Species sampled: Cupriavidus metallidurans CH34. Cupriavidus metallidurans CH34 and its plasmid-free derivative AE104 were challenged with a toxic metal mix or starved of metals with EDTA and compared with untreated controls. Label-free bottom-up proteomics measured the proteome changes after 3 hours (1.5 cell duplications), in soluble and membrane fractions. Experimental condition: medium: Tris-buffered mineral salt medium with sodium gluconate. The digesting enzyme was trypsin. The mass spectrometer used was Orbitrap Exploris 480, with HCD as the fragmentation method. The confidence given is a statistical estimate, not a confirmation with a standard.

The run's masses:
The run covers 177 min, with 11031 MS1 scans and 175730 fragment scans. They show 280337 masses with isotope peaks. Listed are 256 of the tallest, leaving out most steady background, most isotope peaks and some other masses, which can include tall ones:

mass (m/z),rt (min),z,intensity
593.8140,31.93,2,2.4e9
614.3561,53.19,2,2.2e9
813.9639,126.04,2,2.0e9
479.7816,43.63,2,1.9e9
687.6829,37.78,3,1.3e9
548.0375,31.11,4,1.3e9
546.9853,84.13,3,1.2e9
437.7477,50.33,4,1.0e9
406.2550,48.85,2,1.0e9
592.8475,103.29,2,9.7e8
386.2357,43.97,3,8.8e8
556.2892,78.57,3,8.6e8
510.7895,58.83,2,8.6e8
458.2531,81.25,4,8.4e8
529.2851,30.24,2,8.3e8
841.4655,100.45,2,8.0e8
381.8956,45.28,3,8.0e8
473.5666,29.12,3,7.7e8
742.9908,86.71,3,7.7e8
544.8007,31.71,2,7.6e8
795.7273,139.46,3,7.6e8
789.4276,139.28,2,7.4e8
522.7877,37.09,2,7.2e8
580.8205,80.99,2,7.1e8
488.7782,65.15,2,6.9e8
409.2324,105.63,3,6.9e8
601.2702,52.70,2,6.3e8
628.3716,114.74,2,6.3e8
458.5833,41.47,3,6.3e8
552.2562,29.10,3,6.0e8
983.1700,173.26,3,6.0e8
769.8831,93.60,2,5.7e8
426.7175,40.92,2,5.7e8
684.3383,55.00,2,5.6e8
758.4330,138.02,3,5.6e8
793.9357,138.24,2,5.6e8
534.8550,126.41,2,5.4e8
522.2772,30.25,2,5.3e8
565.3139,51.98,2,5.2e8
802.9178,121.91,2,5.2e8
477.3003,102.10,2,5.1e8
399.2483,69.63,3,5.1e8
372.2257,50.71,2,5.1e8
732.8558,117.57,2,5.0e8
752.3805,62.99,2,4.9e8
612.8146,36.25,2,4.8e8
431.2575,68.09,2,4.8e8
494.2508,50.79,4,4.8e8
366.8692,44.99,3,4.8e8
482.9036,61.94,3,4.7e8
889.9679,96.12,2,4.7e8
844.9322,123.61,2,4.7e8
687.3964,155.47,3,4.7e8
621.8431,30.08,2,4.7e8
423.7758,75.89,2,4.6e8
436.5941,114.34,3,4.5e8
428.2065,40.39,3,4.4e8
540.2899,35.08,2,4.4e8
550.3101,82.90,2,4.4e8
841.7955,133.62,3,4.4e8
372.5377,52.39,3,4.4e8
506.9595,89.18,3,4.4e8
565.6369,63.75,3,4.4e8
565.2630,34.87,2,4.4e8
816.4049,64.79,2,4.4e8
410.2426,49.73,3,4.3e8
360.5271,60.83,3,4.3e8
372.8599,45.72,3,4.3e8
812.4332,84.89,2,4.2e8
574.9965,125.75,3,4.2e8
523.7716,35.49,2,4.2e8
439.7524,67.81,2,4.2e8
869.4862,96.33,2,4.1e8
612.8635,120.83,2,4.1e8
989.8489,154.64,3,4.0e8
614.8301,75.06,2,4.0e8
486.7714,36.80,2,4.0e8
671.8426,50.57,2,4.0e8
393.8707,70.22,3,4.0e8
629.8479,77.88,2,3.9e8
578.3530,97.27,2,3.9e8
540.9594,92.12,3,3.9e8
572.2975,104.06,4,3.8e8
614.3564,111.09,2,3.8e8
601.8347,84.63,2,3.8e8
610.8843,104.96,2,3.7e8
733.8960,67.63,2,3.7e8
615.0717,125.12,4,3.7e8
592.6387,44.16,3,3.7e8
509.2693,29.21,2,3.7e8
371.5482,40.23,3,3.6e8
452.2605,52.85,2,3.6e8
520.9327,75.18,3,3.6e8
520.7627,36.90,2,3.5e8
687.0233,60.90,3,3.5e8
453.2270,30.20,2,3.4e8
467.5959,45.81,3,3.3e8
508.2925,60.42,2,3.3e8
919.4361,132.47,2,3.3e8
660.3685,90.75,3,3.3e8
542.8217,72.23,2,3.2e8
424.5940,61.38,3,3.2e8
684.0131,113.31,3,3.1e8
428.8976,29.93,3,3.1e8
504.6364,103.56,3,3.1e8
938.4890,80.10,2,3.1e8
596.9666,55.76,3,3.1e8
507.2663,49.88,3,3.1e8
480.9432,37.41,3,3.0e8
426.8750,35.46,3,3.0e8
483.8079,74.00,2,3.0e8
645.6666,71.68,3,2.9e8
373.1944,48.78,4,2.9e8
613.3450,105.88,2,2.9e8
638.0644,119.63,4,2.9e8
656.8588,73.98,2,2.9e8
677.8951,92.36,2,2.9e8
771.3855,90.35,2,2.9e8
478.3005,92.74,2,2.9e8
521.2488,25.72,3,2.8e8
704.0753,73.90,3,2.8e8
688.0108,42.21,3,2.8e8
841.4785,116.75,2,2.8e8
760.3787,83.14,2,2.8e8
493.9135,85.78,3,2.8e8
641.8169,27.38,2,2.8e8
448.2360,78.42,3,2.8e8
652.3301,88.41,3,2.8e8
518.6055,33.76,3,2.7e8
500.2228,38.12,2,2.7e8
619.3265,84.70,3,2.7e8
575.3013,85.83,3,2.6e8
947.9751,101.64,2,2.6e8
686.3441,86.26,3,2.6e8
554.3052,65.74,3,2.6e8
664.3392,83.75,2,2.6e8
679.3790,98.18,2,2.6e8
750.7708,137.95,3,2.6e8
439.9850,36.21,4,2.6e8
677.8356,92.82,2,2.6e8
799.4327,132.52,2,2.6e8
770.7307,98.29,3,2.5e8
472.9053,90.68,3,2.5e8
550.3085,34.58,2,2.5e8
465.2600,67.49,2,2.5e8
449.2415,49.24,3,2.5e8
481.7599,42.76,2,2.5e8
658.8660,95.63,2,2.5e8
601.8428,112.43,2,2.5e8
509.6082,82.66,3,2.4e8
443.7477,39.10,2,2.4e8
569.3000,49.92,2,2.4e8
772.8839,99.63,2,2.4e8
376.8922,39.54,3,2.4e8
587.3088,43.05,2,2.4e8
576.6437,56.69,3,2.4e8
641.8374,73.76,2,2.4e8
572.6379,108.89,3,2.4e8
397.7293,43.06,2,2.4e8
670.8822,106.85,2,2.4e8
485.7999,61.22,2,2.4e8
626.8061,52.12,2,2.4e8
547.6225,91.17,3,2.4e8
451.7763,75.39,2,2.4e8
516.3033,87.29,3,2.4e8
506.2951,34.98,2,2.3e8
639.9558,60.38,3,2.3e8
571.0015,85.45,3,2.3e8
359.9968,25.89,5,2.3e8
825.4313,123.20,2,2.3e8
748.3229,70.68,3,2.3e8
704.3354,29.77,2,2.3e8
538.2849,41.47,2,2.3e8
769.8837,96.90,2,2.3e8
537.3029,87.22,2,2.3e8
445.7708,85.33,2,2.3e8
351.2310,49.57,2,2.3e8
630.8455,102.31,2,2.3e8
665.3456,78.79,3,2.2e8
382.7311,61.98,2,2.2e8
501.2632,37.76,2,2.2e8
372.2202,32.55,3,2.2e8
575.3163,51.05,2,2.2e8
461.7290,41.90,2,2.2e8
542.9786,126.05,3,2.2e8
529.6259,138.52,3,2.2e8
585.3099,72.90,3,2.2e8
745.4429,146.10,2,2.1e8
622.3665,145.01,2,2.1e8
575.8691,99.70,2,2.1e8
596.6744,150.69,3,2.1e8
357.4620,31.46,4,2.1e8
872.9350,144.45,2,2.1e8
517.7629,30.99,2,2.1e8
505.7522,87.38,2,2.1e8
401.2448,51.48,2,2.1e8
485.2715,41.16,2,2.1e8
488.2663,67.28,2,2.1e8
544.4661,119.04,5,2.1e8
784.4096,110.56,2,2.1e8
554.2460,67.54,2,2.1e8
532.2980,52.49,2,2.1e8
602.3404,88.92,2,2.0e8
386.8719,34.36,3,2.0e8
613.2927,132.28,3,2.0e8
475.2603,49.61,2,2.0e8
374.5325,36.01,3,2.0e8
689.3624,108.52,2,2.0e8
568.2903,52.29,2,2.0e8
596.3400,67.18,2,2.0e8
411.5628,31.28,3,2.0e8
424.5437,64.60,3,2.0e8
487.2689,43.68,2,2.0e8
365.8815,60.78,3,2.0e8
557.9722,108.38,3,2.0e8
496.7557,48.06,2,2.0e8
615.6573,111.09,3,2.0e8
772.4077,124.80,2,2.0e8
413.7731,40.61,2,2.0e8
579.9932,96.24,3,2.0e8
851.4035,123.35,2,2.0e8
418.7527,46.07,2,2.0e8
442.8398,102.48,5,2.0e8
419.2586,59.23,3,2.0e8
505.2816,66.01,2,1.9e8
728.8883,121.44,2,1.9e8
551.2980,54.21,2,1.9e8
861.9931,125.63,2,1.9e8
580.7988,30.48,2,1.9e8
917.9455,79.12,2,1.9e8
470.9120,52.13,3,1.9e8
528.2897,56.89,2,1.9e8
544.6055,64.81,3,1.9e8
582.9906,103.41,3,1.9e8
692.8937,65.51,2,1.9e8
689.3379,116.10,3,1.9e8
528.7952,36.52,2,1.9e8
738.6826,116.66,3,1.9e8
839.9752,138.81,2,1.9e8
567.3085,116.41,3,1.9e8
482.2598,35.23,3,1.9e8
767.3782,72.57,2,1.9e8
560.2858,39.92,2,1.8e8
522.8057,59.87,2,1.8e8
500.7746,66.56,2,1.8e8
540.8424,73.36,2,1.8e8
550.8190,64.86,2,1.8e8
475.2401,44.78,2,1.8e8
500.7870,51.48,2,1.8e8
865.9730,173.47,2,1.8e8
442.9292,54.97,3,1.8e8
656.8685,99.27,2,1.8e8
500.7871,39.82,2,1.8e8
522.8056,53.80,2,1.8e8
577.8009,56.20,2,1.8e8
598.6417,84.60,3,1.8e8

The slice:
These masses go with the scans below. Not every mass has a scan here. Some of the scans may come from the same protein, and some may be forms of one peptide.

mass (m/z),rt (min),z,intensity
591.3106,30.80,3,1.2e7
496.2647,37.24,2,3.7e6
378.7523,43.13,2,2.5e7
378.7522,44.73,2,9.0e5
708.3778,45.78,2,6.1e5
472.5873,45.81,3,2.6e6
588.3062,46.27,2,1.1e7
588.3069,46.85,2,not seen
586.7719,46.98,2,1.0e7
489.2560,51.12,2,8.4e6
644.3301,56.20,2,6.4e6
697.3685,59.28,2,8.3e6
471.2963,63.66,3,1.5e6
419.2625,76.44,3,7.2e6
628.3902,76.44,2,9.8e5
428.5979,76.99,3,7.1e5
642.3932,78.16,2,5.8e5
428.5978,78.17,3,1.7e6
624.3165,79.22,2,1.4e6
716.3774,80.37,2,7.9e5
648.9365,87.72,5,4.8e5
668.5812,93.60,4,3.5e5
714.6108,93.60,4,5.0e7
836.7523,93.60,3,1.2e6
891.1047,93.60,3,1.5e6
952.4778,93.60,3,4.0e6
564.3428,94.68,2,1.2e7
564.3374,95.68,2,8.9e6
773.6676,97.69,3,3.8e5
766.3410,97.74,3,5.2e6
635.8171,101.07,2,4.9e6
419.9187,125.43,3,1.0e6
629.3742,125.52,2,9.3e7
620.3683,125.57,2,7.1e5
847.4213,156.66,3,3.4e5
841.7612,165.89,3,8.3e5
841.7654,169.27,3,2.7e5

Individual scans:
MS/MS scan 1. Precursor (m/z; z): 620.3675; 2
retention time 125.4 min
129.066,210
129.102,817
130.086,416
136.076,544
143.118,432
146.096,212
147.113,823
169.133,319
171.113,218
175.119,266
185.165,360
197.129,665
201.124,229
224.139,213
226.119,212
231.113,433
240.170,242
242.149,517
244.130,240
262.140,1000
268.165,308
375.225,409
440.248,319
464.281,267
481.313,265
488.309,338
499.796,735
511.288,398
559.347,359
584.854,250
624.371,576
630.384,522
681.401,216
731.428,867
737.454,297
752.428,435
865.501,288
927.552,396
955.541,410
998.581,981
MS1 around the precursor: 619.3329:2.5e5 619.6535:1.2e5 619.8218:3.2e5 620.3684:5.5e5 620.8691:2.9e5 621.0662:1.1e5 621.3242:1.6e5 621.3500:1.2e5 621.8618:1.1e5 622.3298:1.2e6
Assignment: AGLAT[Dehydrated]LTAALLDK
How sure: very likely, 85%
Fragment matches: 262.140: y2; 998.581: y10; 731.428: y7; 147.113: y1; 129.102: y1-H2O; 499.796: y10²⁺; 197.129: T[Dehydrated]L internal; 630.384: y6; 242.149: b3; 752.428: b9; 143.118: GL-CO internal; 130.086: y1-NH3; 375.225: y3; 927.552: y9; 559.347: y5; 488.309: y4; 169.133: T[Dehydrated]L-CO internal; 268.165: LAT[Dehydrated] internal; 865.501: b10; 464.281: y9²⁺; 584.854: y12²⁺; 244.130: y2-H2O; 171.113: GL internal; 681.401: b8; 224.139: b3-H2O; 129.066: b2

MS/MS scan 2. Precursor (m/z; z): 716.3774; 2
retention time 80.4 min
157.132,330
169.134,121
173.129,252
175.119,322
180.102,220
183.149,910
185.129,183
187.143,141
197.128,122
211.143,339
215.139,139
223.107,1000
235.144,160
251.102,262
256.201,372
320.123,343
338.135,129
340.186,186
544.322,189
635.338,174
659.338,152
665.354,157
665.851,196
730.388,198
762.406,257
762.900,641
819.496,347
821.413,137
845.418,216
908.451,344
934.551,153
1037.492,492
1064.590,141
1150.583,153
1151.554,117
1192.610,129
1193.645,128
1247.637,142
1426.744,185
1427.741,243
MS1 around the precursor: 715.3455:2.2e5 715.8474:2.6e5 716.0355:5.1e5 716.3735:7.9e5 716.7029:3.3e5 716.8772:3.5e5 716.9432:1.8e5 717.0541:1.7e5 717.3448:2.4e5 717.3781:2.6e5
Assignment: AIPIESWTASTGAK
How sure: very likely, 90%
Fragment matches: 1037.492: y10; 908.451: y9; 157.132: a2; 185.129: b2; 635.338: y7; 1150.583: y11; 1247.637: y12; 821.413: y8

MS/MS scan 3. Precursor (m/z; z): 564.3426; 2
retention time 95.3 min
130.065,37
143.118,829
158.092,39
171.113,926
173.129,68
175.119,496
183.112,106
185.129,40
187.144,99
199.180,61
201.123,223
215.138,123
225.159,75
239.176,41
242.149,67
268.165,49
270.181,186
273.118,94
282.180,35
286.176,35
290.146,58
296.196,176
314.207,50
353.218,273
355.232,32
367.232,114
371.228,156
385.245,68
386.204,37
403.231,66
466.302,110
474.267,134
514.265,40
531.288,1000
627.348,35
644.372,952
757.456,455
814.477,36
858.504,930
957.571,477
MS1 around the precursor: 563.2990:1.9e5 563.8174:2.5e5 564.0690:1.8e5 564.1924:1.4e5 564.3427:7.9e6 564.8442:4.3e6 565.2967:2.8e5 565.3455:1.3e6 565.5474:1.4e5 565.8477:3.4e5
Assignment: AVVTLIGAIDR
How sure: near certain, 99%
Fragment matches: 531.288: y5; 644.372: y6; 858.504: y8; 171.113: b2; 143.118: a2; 175.119: y1; 957.571: y9; 757.456: y7; 353.218: b4-H2O; 201.123: VT internal; 270.181: b3; 296.196: VTL-H2O internal; 371.228: b4; 474.267: y4; 215.138: TL internal; 466.302: b5-H2O; 183.112: VT-H2O internal; 187.144: TL-CO internal; 273.118: y2-NH3; 385.245: TLIG internal; 173.129: VT-CO internal; 242.149: IGA internal; 403.231: y3; 290.146: y2; 314.207: VTL internal; 185.129: AI internal; 514.265: y5-NH3; 158.092: y1-NH3; 386.204: y3-NH3; 627.348: y6-NH3; 355.232: LIGA internal

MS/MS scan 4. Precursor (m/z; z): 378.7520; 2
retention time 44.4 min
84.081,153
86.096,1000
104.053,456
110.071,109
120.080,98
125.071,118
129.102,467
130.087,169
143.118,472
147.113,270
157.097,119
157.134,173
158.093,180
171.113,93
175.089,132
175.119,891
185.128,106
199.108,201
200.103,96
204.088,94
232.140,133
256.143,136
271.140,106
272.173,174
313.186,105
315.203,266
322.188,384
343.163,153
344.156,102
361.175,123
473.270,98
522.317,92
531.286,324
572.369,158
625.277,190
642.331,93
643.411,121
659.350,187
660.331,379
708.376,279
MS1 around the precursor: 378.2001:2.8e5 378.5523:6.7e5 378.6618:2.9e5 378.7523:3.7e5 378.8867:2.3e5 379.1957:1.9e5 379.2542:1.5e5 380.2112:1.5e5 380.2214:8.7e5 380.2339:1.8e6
Assignment: LAAQLIK
How sure: likely, 65%
Other candidates: IAALAGLK (long shot, 20%)
Different peptides fit this precursor.
Fragment matches (top candidate): 86.096: immonium L/I; 129.102: y1-H2O; 147.113: y1; 157.134: a2; 130.087: y1-NH3; 572.369: y5; 84.081: immonium K-NH3; 643.411: y6; 271.140: AAQ internal; 185.128: b2; 313.186: AQL internal

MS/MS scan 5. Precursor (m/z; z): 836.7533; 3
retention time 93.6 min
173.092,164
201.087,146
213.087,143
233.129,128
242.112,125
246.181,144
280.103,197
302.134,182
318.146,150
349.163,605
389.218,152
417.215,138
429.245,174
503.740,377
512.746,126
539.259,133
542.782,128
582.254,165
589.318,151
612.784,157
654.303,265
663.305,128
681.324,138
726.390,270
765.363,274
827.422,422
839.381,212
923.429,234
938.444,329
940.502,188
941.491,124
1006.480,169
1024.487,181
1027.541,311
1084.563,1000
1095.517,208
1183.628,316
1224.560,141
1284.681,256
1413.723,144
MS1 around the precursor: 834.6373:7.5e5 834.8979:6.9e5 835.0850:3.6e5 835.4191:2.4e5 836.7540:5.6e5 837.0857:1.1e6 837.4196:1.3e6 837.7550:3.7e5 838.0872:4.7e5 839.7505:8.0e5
Assignment: PNHPYGVSATAETVGSITHDDLVK
How sure: near certain, 99%
Fragment matches: 1084.563: y10; 349.163: b3; 827.422: y7; 503.740: b10-H2O²⁺; 1183.628: y11; 1027.541: y9; 765.363: b7; 726.390: y6; 654.303: b13-H2O²⁺; 1284.681: y12; 923.429: b9; 1095.517: b11; 940.502: y8; 302.134: TAE internal; 1024.487: b10; 1006.480: b10-H2O; 173.092: AT internal; 612.784: b12²⁺; 589.318: y5; 318.146: PYG internal; 201.087: AE internal; 246.181: y2; 1413.723: y13; 1224.560: b12; 417.215: PYGV internal; 539.259: b11-H2O²⁺; 542.782: y10²⁺; 663.305: b13²⁺; 512.746: b10²⁺; 941.491: y19-H2O²⁺

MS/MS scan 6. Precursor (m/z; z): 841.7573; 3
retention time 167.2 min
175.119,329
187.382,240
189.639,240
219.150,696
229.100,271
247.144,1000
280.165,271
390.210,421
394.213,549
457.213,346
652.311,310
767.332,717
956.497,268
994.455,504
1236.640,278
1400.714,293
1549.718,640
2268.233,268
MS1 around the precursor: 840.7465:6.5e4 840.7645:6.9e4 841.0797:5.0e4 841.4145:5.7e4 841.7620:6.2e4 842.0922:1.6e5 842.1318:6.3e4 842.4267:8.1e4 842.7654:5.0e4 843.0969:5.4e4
Assignment: VFFVPSPSIPMLDVNIDFDAGSR
How sure: very likely, 90%
Fragment matches: 247.144: b2; 767.332: y7; 219.150: a2; 1549.718: y14; 394.213: b3; 994.455: y9; 390.210: y4; 457.213: PMLD internal; 175.119: y1; 652.311: y6; 229.100: PM internal

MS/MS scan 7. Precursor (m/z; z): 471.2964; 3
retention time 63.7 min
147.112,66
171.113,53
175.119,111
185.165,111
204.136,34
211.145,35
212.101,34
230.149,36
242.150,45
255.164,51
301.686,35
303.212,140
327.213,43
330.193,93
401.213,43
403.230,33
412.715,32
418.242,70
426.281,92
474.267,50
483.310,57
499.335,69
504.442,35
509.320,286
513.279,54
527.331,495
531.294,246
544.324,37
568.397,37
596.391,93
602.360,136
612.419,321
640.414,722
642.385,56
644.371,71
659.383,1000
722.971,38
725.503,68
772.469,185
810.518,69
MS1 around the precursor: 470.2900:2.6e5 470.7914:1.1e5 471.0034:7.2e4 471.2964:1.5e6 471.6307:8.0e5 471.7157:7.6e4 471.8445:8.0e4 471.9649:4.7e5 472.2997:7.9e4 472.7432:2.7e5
Assignment: RAVVTLIGAIDRK
How sure: near certain, 99%
Fragment matches: 659.383: y6; 640.414: b6; 527.331: b5; 612.419: a6; 509.320: b5-H2O; 772.469: y7; 303.212: y2; 602.360: y5; 330.193: y6²⁺; 426.281: b4; 418.242: y3; 499.335: a5; 810.518: b8; 147.112: y1; 171.113: AV internal; 255.164: b5-H2O²⁺; 242.150: IGA internal; 327.213: b3; 401.213: y3-NH3; 301.686: y5²⁺

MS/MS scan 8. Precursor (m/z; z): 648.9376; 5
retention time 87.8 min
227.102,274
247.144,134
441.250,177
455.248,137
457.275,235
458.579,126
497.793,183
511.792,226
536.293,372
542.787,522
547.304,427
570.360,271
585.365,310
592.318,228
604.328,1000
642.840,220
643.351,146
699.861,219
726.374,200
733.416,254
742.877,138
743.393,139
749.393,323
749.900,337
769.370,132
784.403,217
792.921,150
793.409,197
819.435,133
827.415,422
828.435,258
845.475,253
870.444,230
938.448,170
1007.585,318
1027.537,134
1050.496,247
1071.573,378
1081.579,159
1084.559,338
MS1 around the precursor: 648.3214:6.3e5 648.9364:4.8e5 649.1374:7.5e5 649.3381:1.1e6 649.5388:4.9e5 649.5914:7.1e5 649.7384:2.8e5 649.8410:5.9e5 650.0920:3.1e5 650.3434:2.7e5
Assignment: LSK[Carbamidomethyl]AIYPNHPYGVSATAETVGSITHDDLVK
How sure: toss-up, 50%
Other candidates: [Carbamidomethyl]-LSKAIYPNHPYGVSATAETVGSITHDDLVK (long shot, 25%)
The fragments leave the site open.
Fragment matches (top candidate): 542.787: y10²⁺; 827.415: y7; 1084.559: y10; 749.900: b13²⁺ iso1; 749.393: b13²⁺; 570.360: b5; 828.435: b15²⁺; 733.416: b6; 457.275: b4; 870.444: b16-NH3²⁺; 592.318: y11²⁺; 642.840: y12²⁺; 699.861: b12²⁺; 784.403: b14-NH3²⁺; 726.374: y6; 793.409: y15²⁺; 1081.579: b9; 792.921: b14²⁺; 742.877: y14²⁺; 1027.537: y9; 819.435: b15-H2O²⁺

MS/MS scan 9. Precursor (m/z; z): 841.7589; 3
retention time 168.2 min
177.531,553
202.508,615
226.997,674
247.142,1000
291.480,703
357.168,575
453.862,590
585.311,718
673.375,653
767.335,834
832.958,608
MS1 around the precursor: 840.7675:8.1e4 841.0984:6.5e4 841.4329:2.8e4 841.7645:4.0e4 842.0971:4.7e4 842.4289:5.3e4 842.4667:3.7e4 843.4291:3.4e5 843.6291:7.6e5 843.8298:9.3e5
Assignment: VFFVPSPSIPMLDVNIDFDAGSR
How sure: toss-up, 60%
Fragment matches: 247.142: b2; 767.335: y7

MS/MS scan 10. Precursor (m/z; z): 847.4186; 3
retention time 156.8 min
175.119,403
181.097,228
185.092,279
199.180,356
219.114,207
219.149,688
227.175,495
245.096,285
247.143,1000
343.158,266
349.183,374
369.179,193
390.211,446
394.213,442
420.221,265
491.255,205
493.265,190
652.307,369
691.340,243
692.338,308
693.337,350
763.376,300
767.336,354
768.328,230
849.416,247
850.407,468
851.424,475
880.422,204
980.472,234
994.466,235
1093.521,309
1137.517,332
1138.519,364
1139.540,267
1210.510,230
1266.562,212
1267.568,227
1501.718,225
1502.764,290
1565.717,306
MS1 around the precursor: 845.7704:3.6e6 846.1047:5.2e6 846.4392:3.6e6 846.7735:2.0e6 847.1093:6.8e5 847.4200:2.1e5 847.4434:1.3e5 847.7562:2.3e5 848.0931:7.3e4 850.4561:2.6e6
Assignment: VFFVPSPSIPM[Oxidation]LDVNIDFDAGSR isolated at M+1
How sure: very likely, 85%
Fragment matches: 247.143: b2; 219.149: a2; 390.211: y4; 394.213: b3; 175.119: y1; 652.307: y6; 767.336: y7; 1093.521: y10; 1565.717: y14; 994.466: y9; 880.422: y8; 369.179: PSPS internal

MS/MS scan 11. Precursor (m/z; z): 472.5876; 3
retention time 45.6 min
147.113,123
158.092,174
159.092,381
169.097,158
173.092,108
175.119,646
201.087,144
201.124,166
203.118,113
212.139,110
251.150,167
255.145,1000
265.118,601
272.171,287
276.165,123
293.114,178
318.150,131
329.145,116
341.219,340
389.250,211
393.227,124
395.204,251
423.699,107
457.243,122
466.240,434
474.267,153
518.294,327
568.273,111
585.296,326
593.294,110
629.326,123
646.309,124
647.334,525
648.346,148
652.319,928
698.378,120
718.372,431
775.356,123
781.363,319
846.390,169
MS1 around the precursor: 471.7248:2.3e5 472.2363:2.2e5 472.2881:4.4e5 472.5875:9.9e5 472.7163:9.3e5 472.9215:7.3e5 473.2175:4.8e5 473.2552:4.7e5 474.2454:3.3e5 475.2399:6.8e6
Assignment: KQAEQIAEELTR
How sure: near certain, 99%
Fragment matches: 175.119: y1; 647.334: y5; 718.372: y6; 518.294: y4; 585.296: b5; 389.250: y3; 158.092: y1-NH3; 276.165: y2; 629.326: y5-H2O; 457.243: b4; 698.378: b6; 329.145: QAE internal; 568.273: b5-NH3
Further peaks fit a co-eluting peptide: YEWAGYR [z=2] - 293.114: b2; 395.204: y3; 466.240: y4; 652.319: y5; 781.363: y6

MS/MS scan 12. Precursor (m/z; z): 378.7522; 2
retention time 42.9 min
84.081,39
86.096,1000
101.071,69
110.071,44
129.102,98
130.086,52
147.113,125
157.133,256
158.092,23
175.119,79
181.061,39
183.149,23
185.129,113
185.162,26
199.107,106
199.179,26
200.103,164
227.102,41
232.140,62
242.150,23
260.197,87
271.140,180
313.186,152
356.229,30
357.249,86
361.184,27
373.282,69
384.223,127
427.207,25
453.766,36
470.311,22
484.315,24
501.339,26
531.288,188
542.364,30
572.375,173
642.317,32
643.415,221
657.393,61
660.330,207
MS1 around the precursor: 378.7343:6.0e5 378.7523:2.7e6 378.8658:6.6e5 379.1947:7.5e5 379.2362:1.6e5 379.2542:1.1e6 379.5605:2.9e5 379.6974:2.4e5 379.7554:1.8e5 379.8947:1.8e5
Assignment: LAAQLIK
How sure: near certain, 99%
Fragment matches: 86.096: immonium L/I; 157.133: a2; 643.415: y6; 271.140: AAQ internal; 572.375: y5; 200.103: AQ internal; 313.186: AQL internal; 384.223: b4; 147.113: y1; 185.129: b2; 129.102: y1-H2O; 260.197: y2; 101.071: immonium Q; 373.282: y3; 130.086: y1-NH3; 84.081: immonium K-NH3; 356.229: a4; 501.339: y4; 484.315: y4-NH3; 242.150: QL internal

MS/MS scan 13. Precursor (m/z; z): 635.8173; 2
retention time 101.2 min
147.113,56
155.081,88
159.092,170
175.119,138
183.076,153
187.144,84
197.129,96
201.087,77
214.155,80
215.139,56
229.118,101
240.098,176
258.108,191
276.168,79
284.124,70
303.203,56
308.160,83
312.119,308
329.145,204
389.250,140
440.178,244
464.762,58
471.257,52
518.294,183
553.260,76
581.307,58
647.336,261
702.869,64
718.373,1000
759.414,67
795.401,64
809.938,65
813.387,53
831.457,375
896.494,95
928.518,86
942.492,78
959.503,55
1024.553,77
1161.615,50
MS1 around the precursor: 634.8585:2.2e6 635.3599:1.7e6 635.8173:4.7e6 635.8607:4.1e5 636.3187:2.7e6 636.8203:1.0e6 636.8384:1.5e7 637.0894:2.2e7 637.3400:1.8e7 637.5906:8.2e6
Compared with scan 11, this peptide measures about 145.12 Da lighter. Recurring here: that scan's y1, y2, y3, y4, y5 and y6. Shifted by that mass: that scan's b4 to 312.119 (b3 here), b5 to 440.178 (b4 here), b6 to 553.260 (b5 here).
Assignment: [Gln->pyro-Glu]-QAEQIAEELTR
How sure: near certain, 99%
Fragment matches: 718.373: y6; 831.457: y7; 312.119: b3; 647.336: y5; 440.178: b4; 329.145: AEQ internal; 258.108: EQ internal; 518.294: y4; 240.098: EQ-H2O internal; 183.076: b2; 389.250: y3; 175.119: y1; 197.129: LT-H2O internal; 155.081: a2; 187.144: LT-CO internal; 276.168: y2; 942.492: y8-NH3; 201.087: AE internal; 553.260: b5; 284.124: a3; 215.139: LT internal; 471.257: y8-H2O²⁺

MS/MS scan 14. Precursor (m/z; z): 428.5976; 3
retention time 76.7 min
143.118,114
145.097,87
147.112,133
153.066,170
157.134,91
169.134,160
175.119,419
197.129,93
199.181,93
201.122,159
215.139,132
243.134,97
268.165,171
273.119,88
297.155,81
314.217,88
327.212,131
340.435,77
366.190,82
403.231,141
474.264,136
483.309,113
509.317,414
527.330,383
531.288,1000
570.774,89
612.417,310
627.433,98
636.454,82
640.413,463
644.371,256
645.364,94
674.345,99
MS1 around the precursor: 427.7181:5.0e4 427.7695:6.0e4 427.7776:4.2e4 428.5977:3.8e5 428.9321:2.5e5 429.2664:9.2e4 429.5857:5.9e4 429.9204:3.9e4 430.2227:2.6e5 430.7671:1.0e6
Compared with scan 7, this peptide measures about 128.10 Da lighter. Shared peaks include scan 7's b3, b5 and b6. Shifted by that mass: that scan's y2 to 175.119 (y1 here), y5 to 474.264 (y4 here), y6 to 531.288 (y5 here), y7 to 644.371 (y6 here).
Assignment: RAVVTLIGAIDR
How sure: near certain, 99%
Fragment matches: 531.288: y5; 640.413: b6; 175.119: y1; 509.317: b5-H2O; 527.330: b5; 612.417: a6; 644.371: y6; 201.122: VT internal; 403.231: y3; 474.264: y4; 215.139: TL internal; 327.212: b3; 197.129: TL-H2O internal; 273.119: y2-NH3

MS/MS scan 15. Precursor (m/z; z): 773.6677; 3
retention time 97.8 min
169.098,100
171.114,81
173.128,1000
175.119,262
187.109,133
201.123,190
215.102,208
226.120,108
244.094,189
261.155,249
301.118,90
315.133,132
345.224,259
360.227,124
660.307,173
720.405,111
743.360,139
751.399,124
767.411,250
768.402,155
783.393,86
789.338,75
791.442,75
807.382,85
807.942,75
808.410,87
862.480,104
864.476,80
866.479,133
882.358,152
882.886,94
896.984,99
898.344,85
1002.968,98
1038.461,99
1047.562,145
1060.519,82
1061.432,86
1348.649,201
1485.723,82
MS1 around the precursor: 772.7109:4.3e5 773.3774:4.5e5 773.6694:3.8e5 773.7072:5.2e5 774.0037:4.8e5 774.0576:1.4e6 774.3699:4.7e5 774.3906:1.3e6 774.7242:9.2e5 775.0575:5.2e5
Assignment: NEAQIADAFADTGADFGGAAGGDR, carrying a sodium ion in place of a proton (+21.982 Da) at an undetermined site
How sure: toss-up, 40%
Fragment matches: 175.119: y1; 244.094: b2; 660.307: y8; 882.358: y19²⁺; 315.133: b3; 1038.461: y22²⁺; 807.382: y9; 789.338: y17²⁺

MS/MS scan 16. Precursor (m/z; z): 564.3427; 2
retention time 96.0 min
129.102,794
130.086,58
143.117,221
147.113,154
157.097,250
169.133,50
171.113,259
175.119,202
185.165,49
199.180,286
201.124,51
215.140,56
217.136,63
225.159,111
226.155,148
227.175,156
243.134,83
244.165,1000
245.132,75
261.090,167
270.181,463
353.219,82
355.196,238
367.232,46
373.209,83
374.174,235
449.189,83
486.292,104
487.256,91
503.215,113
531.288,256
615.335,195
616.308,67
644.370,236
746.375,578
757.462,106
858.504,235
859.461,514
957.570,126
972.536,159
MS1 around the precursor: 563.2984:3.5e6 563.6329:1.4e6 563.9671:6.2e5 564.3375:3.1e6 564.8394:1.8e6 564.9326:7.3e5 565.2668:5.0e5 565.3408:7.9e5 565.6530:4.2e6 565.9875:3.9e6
Same precursor as scan 3. The peaks in common include scan 3's b2, b3, y1, y5, y6, y7, y8 and y9.
Assignment: AVVTLIGAIDR
How sure: near certain, 99%
Fragment matches: 270.181: b3; 171.113: b2; 531.288: y5; 644.370: y6; 858.504: y8; 143.117: a2; 175.119: y1; 957.570: y9; 757.462: y7; 353.219: b4-H2O
Further peaks fit a co-eluting peptide: GVILMELEPK [z=2] - 147.113: y1; 157.097: b2; 244.165: y2; 373.209: y3; 486.292: y4; 615.335: y5; 746.375: y6; 859.461: y7; 972.536: y8

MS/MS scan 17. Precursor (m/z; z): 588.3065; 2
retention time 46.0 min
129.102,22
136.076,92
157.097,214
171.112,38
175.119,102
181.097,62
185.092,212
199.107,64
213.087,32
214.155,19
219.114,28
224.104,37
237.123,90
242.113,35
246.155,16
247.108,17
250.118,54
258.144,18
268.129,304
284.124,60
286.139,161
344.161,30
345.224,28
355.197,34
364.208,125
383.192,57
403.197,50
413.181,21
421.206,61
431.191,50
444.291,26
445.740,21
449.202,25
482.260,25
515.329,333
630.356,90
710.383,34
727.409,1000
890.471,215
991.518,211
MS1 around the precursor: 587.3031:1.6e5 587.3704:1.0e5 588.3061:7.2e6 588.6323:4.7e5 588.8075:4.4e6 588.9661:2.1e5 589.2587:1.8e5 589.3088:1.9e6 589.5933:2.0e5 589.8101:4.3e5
Assignment: SPTYPDAVVAR
How sure: near certain, 99%
Fragment matches: 727.409: y7; 515.329: y5; 268.129: b3-H2O; 890.471: y8; 157.097: a2; 185.092: b2; 991.518: y9; 286.139: b3; 364.208: y7²⁺; 175.119: y1; 136.076: immonium Y; 630.356: y6; 199.107: PT internal; 181.097: PT-H2O internal; 421.206: a4; 284.124: PDA internal; 383.192: PDAV internal; 431.191: b4-H2O; 171.112: AV internal; 710.383: y7-NH3; 213.087: PD internal; 345.224: y3; 444.291: y4; 482.260: PDAVV internal; 449.202: b4; 445.740: y8²⁺; 258.144: a3; 246.155: y2

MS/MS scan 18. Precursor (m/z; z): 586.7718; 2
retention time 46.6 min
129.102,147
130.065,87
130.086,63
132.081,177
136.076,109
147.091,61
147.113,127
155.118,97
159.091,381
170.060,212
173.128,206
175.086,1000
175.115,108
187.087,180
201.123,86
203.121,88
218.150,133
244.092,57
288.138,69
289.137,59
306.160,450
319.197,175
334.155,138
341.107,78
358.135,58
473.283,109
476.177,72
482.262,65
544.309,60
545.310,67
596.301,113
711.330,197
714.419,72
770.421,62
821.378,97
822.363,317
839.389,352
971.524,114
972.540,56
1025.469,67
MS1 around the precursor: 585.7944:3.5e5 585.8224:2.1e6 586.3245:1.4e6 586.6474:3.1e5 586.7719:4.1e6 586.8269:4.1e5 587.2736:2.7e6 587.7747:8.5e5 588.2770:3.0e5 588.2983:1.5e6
Assignment: FWQDNYTAK
How sure: near certain, 99%
Fragment matches: 306.160: a2; 159.091: immonium W; 839.389: y7; 822.363: y7-NH3; 711.330: y6; 319.197: y3; 129.102: y1-H2O; 334.155: b2; 218.150: y2; 147.113: y1; 596.301: y5; 136.076: immonium Y; 821.378: y7-H2O; 201.123: y2-NH3; 1025.469: y8; 482.262: y4; 130.086: y1-NH3; 358.135: QDN internal; 244.092: QD internal

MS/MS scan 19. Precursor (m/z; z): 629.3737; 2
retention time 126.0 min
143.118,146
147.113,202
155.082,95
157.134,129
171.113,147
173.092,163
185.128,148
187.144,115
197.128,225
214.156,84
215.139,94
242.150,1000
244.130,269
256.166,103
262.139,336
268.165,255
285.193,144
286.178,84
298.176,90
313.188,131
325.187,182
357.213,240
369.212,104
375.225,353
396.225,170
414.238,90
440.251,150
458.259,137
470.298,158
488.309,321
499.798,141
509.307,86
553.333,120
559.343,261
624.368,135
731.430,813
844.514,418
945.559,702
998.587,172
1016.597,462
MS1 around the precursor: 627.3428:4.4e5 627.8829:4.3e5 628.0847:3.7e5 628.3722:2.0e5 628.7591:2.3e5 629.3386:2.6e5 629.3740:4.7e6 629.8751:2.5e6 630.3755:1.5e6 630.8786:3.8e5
Compared with scan 1, this peptide measures about 18.01 Da heavier. The peaks in common include scan 1's b3, y1, y2, y3, y4, y5 and y7. Moved by the same mass: that scan's y9 to 945.559, y10 to 1016.597.
Assignment: AGLATLTAALLDK
How sure: near certain, 99%
Fragment matches: 242.150: b3; 731.430: y7; 945.559: y9; 1016.597: y10; 844.514: y8; 375.225: y3; 262.139: y2; 488.309: y4; 244.130: y2-H2O; 559.343: y5; 268.165: LAT-H2O internal; 357.213: y3-H2O; 197.128: TL-H2O internal; 147.113: y1; 998.587: y10-H2O; 396.225: b5-H2O; 173.092: AT internal; 470.298: y4-H2O; 185.128: LA internal; 171.113: GL internal; 143.118: GL-CO internal; 285.193: a4; 499.798: y10-H2O²⁺; 313.188: b4; 157.134: LA-CO internal; 187.144: TL-CO internal; 256.166: AAL internal; 155.082: AT-H2O internal; 215.139: TL internal; 414.238: b5; 509.307: b6-H2O; 214.156: a3; 286.178: LAT internal

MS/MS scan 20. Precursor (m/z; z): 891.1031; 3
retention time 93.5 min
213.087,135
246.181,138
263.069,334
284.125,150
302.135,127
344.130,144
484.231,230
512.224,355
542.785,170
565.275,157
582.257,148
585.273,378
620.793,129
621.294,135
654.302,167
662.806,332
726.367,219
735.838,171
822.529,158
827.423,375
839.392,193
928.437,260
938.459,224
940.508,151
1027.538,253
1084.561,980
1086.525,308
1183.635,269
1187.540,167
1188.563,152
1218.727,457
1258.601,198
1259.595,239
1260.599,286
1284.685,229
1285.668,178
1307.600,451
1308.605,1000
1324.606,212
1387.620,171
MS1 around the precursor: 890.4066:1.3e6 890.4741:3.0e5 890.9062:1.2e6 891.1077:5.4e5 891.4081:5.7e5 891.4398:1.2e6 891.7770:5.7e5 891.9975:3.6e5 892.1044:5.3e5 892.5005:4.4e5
Compared with scan 5, the neutral mass is about 163.05 Da heavier. The two peak together, so the shorter may have broken off the longer in the ion source. The peaks in common include scan 5's y2, y7, y8, y9, y10, y10²⁺, y11 and y12. Shifted by that mass: that scan's b3 to 512.224 (b4 here), b10 to 1187.540 (b11 here), b12 to 1387.620 (b13 here).
Assignment: YPNHPYGVSATAETVGSITHDDLVK
How sure: near certain, 99%
Fragment matches: 1084.561: y10; 585.273: b11-H2O²⁺; 827.423: y7; 512.224: b4; 1260.599: b12 iso2; 1183.635: y11; 928.437: b8; 1027.538: y9; 1259.595: b12 iso1; 484.231: a4; 1284.685: y12; 726.367: y6; 1258.601: b12; 735.838: b14-H2O²⁺; 1387.620: b13; 542.785: y10²⁺; 1187.540: b11; 940.508: y8; 284.125: TAE-H2O internal; 246.181: y2; 621.294: b12-NH3²⁺; 620.793: b12-H2O²⁺; 302.135: TAE internal

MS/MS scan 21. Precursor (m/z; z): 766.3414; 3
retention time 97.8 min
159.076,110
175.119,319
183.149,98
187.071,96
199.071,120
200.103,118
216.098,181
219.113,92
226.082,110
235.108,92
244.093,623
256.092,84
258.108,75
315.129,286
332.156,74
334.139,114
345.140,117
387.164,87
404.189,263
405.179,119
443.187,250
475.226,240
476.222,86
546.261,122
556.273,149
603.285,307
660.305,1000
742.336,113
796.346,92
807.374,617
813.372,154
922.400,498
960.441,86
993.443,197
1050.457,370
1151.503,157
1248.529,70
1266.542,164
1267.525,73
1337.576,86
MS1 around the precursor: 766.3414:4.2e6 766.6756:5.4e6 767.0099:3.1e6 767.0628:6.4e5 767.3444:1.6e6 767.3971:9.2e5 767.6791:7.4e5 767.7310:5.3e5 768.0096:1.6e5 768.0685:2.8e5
Assignment: NEAQIADAFADTGADFGGAAGGDR
How sure: near certain, 99%
Fragment matches: 660.305: y8; 244.093: b2; 807.374: y9; 922.400: y10; 1050.457: y12; 175.119: y1; 603.285: y7; 315.129: b3; 404.189: y4; 443.187: b4; 475.226: y5; 993.443: y11; 216.098: a2; 1266.542: y14; 1151.503: y13; 813.372: b8; 556.273: b5; 546.261: y6; 405.179: ADAF internal; 200.103: AQ internal; 345.140: ADTG internal; 334.139: DAF internal; 742.336: b7; 226.082: b2-H2O; 159.076: TG internal; 187.071: AD internal; 796.346: b8-NH3; 219.113: AF internal; 387.164: y4-NH3; 960.441: b9; 1337.576: y15; 258.108: ADA internal; 1248.529: y14-H2O

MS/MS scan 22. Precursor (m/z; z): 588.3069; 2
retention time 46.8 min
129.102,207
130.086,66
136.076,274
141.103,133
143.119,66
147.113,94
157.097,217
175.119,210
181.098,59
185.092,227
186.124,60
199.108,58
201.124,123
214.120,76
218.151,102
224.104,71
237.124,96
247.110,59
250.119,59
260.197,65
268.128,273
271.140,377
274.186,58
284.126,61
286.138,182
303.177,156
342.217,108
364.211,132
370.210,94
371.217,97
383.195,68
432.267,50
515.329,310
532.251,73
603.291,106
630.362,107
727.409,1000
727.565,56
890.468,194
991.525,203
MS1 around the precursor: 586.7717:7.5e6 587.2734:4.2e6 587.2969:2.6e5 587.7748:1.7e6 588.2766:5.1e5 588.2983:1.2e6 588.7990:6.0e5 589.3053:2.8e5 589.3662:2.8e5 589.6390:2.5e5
The same precursor as scan 17. Recurring here: scan 17's b3, y1, y5, y6, y7, y7²⁺, y8 and y9.
Assignment: SPTYPDAVVAR
How sure: near certain, 99%
Fragment matches: 727.409: y7; 515.329: y5; 136.076: immonium Y; 268.128: b3-H2O; 185.092: b2; 157.097: a2; 175.119: y1; 991.525: y9; 890.468: y8; 286.138: b3; 364.211: y7²⁺; 630.362: y6; 383.195: PDAV internal; 284.126: PDA internal; 181.098: PT-H2O internal; 199.108: PT internal

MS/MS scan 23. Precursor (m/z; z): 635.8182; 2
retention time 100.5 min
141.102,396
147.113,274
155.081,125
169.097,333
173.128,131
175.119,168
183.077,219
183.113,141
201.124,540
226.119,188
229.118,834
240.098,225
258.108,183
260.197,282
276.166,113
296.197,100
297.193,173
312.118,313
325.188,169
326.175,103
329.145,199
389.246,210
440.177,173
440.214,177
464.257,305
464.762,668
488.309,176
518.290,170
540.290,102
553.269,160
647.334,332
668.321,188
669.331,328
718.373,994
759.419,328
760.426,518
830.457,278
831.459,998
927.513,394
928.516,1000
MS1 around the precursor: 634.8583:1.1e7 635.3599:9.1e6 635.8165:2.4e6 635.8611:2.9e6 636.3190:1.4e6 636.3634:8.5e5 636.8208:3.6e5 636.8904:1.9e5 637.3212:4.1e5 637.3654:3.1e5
The same precursor as scan 13. Recurring here: scan 13's b4, y1, y2, y3, y4, y5, y6 and y7.
Assignment: [Gln->pyro-Glu]-QAEQIAEELTR
How sure: near certain, 99%
Fragment matches: 831.459: y7; 718.373: y6; 647.334: y5; 312.118: b3; 183.077: b2; 389.246: y3; 329.145: AEQ internal; 440.177: b4; 518.290: y4; 175.119: y1; 155.081: a2; 276.166: y2
Further peaks fit a co-eluting peptide: LDLPAGVDVEIK [z=2] - 147.113: y1; 229.118: b2; 260.197: y2; 488.309: y4; 759.419: y7; 830.457: y8; 927.513: y9

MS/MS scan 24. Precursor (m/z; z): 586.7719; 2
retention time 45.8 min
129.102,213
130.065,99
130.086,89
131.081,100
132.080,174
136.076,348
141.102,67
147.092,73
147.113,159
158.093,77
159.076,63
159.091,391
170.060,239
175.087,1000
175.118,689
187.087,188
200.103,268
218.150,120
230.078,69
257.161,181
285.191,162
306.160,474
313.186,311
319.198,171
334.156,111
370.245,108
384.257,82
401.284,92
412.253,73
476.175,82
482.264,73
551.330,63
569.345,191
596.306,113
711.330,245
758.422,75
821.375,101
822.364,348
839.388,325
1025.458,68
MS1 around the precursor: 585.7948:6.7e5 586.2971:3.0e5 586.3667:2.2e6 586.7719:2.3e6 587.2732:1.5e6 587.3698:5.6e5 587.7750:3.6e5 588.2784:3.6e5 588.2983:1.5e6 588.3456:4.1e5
Same precursor as scan 18. Recurring here: that scan's y1, y2, y3, y4, y5, y6, y7 and y8.
Assignment: FWQDNYTAK
How sure: near certain, 99%
Fragment matches: 306.160: a2; 159.091: immonium W; 822.364: y7-NH3; 136.076: immonium Y; 839.388: y7; 711.330: y6; 129.102: y1-H2O; 319.198: y3; 147.113: y1; 218.150: y2; 596.306: y5; 334.156: b2; 821.375: y7-H2O; 130.086: y1-NH3; 482.264: y4; 1025.458: y8

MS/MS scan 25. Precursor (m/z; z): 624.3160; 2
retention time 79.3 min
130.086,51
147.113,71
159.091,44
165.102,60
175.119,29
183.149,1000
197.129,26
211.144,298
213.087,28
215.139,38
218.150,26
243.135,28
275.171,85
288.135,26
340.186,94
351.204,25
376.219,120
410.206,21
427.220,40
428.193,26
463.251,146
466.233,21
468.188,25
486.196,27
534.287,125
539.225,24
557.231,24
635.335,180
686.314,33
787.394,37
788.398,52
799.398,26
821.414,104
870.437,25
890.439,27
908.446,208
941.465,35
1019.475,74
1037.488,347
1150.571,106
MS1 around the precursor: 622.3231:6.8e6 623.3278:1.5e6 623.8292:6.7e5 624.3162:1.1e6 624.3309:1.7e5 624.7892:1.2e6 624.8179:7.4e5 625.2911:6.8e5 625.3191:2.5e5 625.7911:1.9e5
Against scan 2, this peptide measures about 184.12 Da lighter. Shared peaks include scan 2's y7, y8, y9, y10 and y11.
Assignment: PIESWTASTGAK
How sure: near certain, 99%
Fragment matches: 183.149: a2; 1037.488: y10; 211.144: b2; 908.446: y9; 635.335: y7; 463.251: y5; 534.287: y6; 376.219: y4; 1150.571: y11; 821.414: y8; 340.186: b3; 275.171: y3; 1019.475: y10-H2O; 147.113: y1; 130.086: y1-NH3; 159.091: immonium W; 427.220: b4; 215.139: IE-CO internal; 243.135: IE internal; 890.439: y9-H2O; 218.150: y2; 288.135: WT internal

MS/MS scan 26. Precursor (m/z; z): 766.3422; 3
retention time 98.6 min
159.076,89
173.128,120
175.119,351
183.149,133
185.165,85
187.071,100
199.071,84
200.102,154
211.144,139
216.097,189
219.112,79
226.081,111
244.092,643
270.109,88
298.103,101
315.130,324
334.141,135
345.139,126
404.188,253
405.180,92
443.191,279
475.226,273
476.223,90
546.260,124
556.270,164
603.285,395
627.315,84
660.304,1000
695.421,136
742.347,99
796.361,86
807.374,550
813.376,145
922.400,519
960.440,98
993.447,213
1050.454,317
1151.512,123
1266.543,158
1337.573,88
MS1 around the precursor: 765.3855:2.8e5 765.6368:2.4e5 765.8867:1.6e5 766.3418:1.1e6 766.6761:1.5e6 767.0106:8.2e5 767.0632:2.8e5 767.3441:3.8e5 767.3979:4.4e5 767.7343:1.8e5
Same precursor as scan 21. The peaks in common include scan 21's y8, y9, y10, y11, y12, y13, y14 and y15.
Assignment: NEAQIADAFADTGADFGGAAGGDR
How sure: near certain, 99%
Fragment matches: 660.304: y8; 244.092: b2; 807.374: y9; 922.400: y10; 603.285: y7; 175.119: y1; 315.130: b3; 1050.454: y12; 443.191: b4; 475.226: y5; 404.188: y4; 993.447: y11; 216.097: a2; 556.270: b5; 1266.543: y14; 200.102: AQ internal; 813.376: b8; 334.141: DAF internal; 345.139: ADTG internal; 546.260: y6; 1151.512: y13; 226.081: b2-H2O; 298.103: b3-NH3; 187.071: AD internal; 742.347: b7; 960.440: b9; 405.180: ADAF internal; 159.076: TG internal; 1337.573: y15; 627.315: b6; 219.112: AF internal

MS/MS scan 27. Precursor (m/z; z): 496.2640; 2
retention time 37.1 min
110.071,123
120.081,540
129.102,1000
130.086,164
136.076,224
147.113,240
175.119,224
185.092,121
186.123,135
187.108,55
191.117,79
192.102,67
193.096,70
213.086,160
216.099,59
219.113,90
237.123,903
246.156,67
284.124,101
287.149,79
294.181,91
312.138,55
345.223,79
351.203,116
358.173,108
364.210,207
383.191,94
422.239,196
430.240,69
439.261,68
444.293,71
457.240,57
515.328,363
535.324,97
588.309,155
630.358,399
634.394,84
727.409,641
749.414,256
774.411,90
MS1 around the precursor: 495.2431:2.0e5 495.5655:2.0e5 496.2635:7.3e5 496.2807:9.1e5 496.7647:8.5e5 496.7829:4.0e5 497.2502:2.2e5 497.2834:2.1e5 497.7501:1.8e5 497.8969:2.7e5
Compared with scan 17, the neutral mass is about 184.09 Da lighter. The peaks in common include that scan's y1, y2, y3, y4, y5, y6, y7 and y7²⁺.
Assignment: TYPDAVVAR
How sure: near certain, 99%
Fragment matches: 237.123: a2; 727.409: y7; 630.358: y6; 515.328: y5; 136.076: immonium Y; 175.119: y1; 364.210: y7²⁺; 213.086: PD internal; 185.092: PD-CO internal; 284.124: PDA internal; 383.191: PDAV internal; 345.223: y3; 444.293: y4; 246.156: y2

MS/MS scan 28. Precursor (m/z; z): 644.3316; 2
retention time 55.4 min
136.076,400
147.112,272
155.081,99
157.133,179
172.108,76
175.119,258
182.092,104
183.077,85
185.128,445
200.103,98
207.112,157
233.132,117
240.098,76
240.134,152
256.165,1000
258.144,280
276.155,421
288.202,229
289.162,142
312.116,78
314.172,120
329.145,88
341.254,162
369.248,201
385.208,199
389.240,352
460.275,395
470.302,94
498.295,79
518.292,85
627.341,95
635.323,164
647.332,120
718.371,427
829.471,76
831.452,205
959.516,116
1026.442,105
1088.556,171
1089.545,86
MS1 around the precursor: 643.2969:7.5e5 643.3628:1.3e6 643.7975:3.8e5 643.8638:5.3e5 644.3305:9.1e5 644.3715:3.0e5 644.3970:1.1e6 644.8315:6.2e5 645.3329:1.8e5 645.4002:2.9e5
Relative to scan 23, this peptide measures about 17.03 Da heavier. The peaks in common include that scan's y1, y4, y5, y6 and y7. Moved by the same mass: that scan's b2 to 200.103, b3 to 329.145.
Assignment: QAEQIAEELTR
How sure: near certain, 99%
Fragment matches: 718.371: y6; 175.119: y1; 831.452: y7; 1088.556: y9; 635.323: parent-H2O²⁺; 647.332: y5; 314.172: IAE internal; 959.516: y8; 182.092: b2-H2O; 200.103: b2; 329.145: b3; 183.077: b2-NH3; 518.292: y4; 312.116: b3-NH3; 172.108: a2

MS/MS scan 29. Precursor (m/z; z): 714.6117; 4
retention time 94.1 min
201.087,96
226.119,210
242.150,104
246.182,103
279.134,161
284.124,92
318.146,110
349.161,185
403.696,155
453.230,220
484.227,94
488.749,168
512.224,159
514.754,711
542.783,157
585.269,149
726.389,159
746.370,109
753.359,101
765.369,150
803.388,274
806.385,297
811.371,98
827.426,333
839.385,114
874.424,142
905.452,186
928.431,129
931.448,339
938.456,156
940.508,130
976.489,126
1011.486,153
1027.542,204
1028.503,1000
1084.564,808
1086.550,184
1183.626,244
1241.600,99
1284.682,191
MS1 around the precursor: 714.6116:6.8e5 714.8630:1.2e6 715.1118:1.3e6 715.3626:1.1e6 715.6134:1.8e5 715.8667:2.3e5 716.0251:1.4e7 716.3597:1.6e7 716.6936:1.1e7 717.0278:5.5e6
Against scan 20, this peptide measures about 184.13 Da heavier. The two peak together, so the shorter may have broken off the longer in the ion source. Recurring here: scan 20's y2, y7, y8, y9, y10, y10²⁺, y11 and y12.
Assignment: AIYPNHPYGVSATAETVGSITHDDLVK
How sure: very likely, 90%
Fragment matches: 1084.564: y10; 827.426: y7; 1183.626: y11; 1027.542: y9; 1284.682: y12; 349.161: PNH internal; 512.224: YPNH internal; 542.783: y10²⁺; 938.456: b8-H2O; 940.508: y8; 318.146: PYG internal; 246.182: y2

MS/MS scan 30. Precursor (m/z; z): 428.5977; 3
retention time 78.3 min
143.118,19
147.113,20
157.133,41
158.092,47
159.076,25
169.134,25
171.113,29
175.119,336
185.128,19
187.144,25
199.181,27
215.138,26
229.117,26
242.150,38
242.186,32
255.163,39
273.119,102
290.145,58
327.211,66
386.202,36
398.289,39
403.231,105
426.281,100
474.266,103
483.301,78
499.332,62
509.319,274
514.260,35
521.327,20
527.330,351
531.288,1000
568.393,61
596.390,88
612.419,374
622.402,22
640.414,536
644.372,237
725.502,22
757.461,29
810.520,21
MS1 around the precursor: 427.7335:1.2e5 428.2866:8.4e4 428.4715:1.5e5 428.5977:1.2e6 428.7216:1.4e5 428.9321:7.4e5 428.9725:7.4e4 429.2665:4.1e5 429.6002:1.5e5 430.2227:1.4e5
The same precursor as scan 14, but 2 min later. The peaks in common include that scan's b3, b5, b6, y1, y3, y4, y5 and y6.
Assignment: RAVVTLIGAIDR
How sure: near certain, 99%
Fragment matches: 531.288: y5; 640.414: b6; 612.419: a6; 527.330: b5; 175.119: y1; 509.319: b5-H2O; 644.372: y6; 403.231: y3; 474.266: y4; 273.119: y2-NH3; 426.281: b4; 327.211: b3; 499.332: a5; 290.145: y2; 158.092: y1-NH3; 157.133: AI-CO internal; 398.289: a4; 255.163: b5-H2O²⁺; 242.150: IGA internal; 386.202: y3-NH3; 514.260: y5-NH3; 757.461: y7; 171.113: AV internal; 229.117: ID internal; 215.138: TL internal; 187.144: TL-CO internal; 622.402: b6-H2O; 810.520: b8; 185.128: AI internal; 143.118: AV-CO internal

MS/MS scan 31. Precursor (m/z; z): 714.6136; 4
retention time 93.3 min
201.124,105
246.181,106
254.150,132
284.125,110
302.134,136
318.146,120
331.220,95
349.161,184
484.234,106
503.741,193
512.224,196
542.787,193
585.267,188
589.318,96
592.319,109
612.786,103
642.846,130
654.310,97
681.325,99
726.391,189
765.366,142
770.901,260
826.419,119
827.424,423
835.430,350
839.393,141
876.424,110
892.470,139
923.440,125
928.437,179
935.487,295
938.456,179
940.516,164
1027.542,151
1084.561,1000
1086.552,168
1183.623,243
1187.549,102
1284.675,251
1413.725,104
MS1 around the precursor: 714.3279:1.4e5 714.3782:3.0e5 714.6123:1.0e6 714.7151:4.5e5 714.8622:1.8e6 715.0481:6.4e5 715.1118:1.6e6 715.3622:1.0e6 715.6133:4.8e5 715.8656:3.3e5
Same precursor as scan 29. Recurring here: that scan's y2, y7, y8, y9, y10, y10²⁺, y11 and y12.
Assignment: AIYPNHPYGVSATAETVGSITHDDLVK
How sure: very likely, 90%
Fragment matches: 1084.561: y10; 827.424: y7; 1284.675: y12; 1183.623: y11; 512.224: YPNH internal; 542.787: y10²⁺; 349.161: PNH internal; 938.456: b8-H2O; 940.516: y8; 1027.542: y9; 302.134: TAE internal; 642.846: y12²⁺; 318.146: PYG internal; 284.125: TAE-H2O internal; 592.319: y11²⁺; 246.181: y2; 201.124: TV internal; 1413.725: y13; 589.318: y5

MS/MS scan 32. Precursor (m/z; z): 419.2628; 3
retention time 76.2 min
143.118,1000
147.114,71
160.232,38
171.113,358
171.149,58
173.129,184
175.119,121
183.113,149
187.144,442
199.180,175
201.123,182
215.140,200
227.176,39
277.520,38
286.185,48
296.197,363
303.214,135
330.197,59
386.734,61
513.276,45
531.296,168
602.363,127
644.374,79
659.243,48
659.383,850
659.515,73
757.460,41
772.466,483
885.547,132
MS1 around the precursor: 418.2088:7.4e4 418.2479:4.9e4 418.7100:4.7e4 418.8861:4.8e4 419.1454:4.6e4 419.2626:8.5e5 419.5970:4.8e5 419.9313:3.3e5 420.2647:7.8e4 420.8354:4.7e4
Against scan 16, the neutral mass is about 128.10 Da heavier. Shared peaks include that scan's b2. Moved by the same mass: that scan's y1 to 303.214 (y2 here), y5 to 659.383 (y6 here), y6 to 772.466 (y7 here), y7 to 885.547 (y8 here).
Assignment: AVVTLIGAIDRK
How sure: near certain, 99%
Fragment matches: 143.118: a2; 659.383: y6; 772.466: y7; 187.144: TL-CO internal; 171.113: b2; 215.140: TL internal; 173.129: VT-CO internal; 201.123: VT internal; 199.180: LI-CO internal; 183.113: VT-H2O internal; 303.214: y2; 885.547: y8; 602.363: y5; 147.114: y1; 386.734: y7²⁺; 330.197: y6²⁺; 286.185: y2-NH3; 227.176: LI internal

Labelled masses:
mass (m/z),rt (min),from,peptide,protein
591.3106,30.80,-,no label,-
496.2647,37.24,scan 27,TYPDAVVAR,Peptidase M16-like protein (Probable peptidase signal peptide protein) (Q1LRQ7)
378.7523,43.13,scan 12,LAAQLIK,Peptidase M16-like protein (Probable peptidase signal peptide protein) (Q1LRQ7)
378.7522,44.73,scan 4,LAAQLIK (uncertain),"Peptidase M16-like protein (Probable peptidase signal peptide protein) (Q1LRQ7), if the peptide is right"
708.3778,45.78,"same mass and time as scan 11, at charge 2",KQAEQIAEELTR,Peptidase M16-like protein (Probable peptidase signal peptide protein) (Q1LRQ7)
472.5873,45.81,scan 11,KQAEQIAEELTR,Peptidase M16-like protein (Probable peptidase signal peptide protein) (Q1LRQ7)
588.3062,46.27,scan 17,SPTYPDAVVAR,Peptidase M16-like protein (Probable peptidase signal peptide protein) (Q1LRQ7)
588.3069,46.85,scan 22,SPTYPDAVVAR,Peptidase M16-like protein (Probable peptidase signal peptide protein) (Q1LRQ7)
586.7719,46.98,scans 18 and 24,FWQDNYTAK,Peptidase M16-like protein (Probable peptidase signal peptide protein) (Q1LRQ7)
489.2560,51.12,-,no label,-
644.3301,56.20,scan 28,QAEQIAEELTR,Peptidase M16-like protein (Probable peptidase signal peptide protein) (Q1LRQ7)
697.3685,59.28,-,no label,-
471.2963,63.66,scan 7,RAVVTLIGAIDRK,Peptidase M16-like protein (Probable peptidase signal peptide protein) (Q1LRQ7)
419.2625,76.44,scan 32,AVVTLIGAIDRK,Peptidase M16-like protein (Probable peptidase signal peptide protein) (Q1LRQ7)
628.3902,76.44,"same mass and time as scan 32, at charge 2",AVVTLIGAIDRK,Peptidase M16-like protein (Probable peptidase signal peptide protein) (Q1LRQ7)
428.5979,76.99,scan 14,RAVVTLIGAIDR,Peptidase M16-like protein (Probable peptidase signal peptide protein) (Q1LRQ7)
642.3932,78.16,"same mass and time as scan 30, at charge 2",RAVVTLIGAIDR,Peptidase M16-like protein (Probable peptidase signal peptide protein) (Q1LRQ7)
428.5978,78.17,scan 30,RAVVTLIGAIDR,Peptidase M16-like protein (Probable peptidase signal peptide protein) (Q1LRQ7)
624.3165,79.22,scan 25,PIESWTASTGAK,Peptidase M16-like protein (Probable peptidase signal peptide protein) (Q1LRQ7)
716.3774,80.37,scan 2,AIPIESWTASTGAK,Peptidase M16-like protein (Probable peptidase signal peptide protein) (Q1LRQ7)
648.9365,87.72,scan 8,LSK[Carbamidomethyl]AIYPNHPYGVSATAETVGSITHDDLVK (only a guess),"Peptidase M16-like protein (Probable peptidase signal peptide protein) (Q1LRQ7), if the peptide is right"
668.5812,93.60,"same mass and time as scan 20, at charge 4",YPNHPYGVSATAETVGSITHDDLVK,Peptidase M16-like protein (Probable peptidase signal peptide protein) (Q1LRQ7)
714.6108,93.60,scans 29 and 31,AIYPNHPYGVSATAETVGSITHDDLVK,Peptidase M16-like protein (Probable peptidase signal peptide protein) (Q1LRQ7)
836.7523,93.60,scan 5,PNHPYGVSATAETVGSITHDDLVK,Peptidase M16-like protein (Probable peptidase signal peptide protein) (Q1LRQ7)
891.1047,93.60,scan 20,YPNHPYGVSATAETVGSITHDDLVK,Peptidase M16-like protein (Probable peptidase signal peptide protein) (Q1LRQ7)
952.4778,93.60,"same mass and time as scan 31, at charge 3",AIYPNHPYGVSATAETVGSITHDDLVK,Peptidase M16-like protein (Probable peptidase signal peptide protein) (Q1LRQ7)
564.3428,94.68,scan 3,AVVTLIGAIDR,Peptidase M16-like protein (Probable peptidase signal peptide protein) (Q1LRQ7)
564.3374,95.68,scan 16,AVVTLIGAIDR,Peptidase M16-like protein (Probable peptidase signal peptide protein) (Q1LRQ7)
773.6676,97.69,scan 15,"NEAQIADAFADTGADFGGAAGGDR plus a sodium ion in place of a proton (+21.982 Da), site not determined (only a guess)","Peptidase M16-like protein (Probable peptidase signal peptide protein) (Q1LRQ7), if the peptide is right"
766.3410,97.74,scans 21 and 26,NEAQIADAFADTGADFGGAAGGDR,Peptidase M16-like protein (Probable peptidase signal peptide protein) (Q1LRQ7)
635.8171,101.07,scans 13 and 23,[Gln->pyro-Glu]-QAEQIAEELTR,Peptidase M16-like protein (Probable peptidase signal peptide protein) (Q1LRQ7)
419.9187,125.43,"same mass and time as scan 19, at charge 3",AGLATLTAALLDK,Peptidase M16-like protein (Probable peptidase signal peptide protein) (Q1LRQ7)
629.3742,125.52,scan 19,AGLATLTAALLDK,Peptidase M16-like protein (Probable peptidase signal peptide protein) (Q1LRQ7)
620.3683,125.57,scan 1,AGLAT[Dehydrated]LTAALLDK,Peptidase M16-like protein (Probable peptidase signal peptide protein) (Q1LRQ7)
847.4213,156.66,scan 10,VFFVPSPSIPM[Oxidation]LDVNIDFDAGSR isolated at M+1,Peptidase M16-like protein (Probable peptidase signal peptide protein) (Q1LRQ7)
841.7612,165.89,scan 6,VFFVPSPSIPMLDVNIDFDAGSR,Peptidase M16-like protein (Probable peptidase signal peptide protein) (Q1LRQ7)
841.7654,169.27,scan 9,VFFVPSPSIPMLDVNIDFDAGSR (uncertain),"Peptidase M16-like protein (Probable peptidase signal peptide protein) (Q1LRQ7), if the peptide is right"

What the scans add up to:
- Scans 1, 2, 3, 5, 6, 7, 10, 11, 12, 13, 14, 16, 17, 18, 19, 20, 21, 22, 23, 24, 25, 26, 27, 28, 29, 30, 31 and 32: 18 peptides of Peptidase M16-like protein (Probable peptidase signal peptide protein) (Rmet_0283, Q1LRQ7). These scans cover residues 36-72, 79-91, 103-126, 146-163 and 190-249 of its 454 residues. Scans 4, 8, 9 and 15 may belong here too.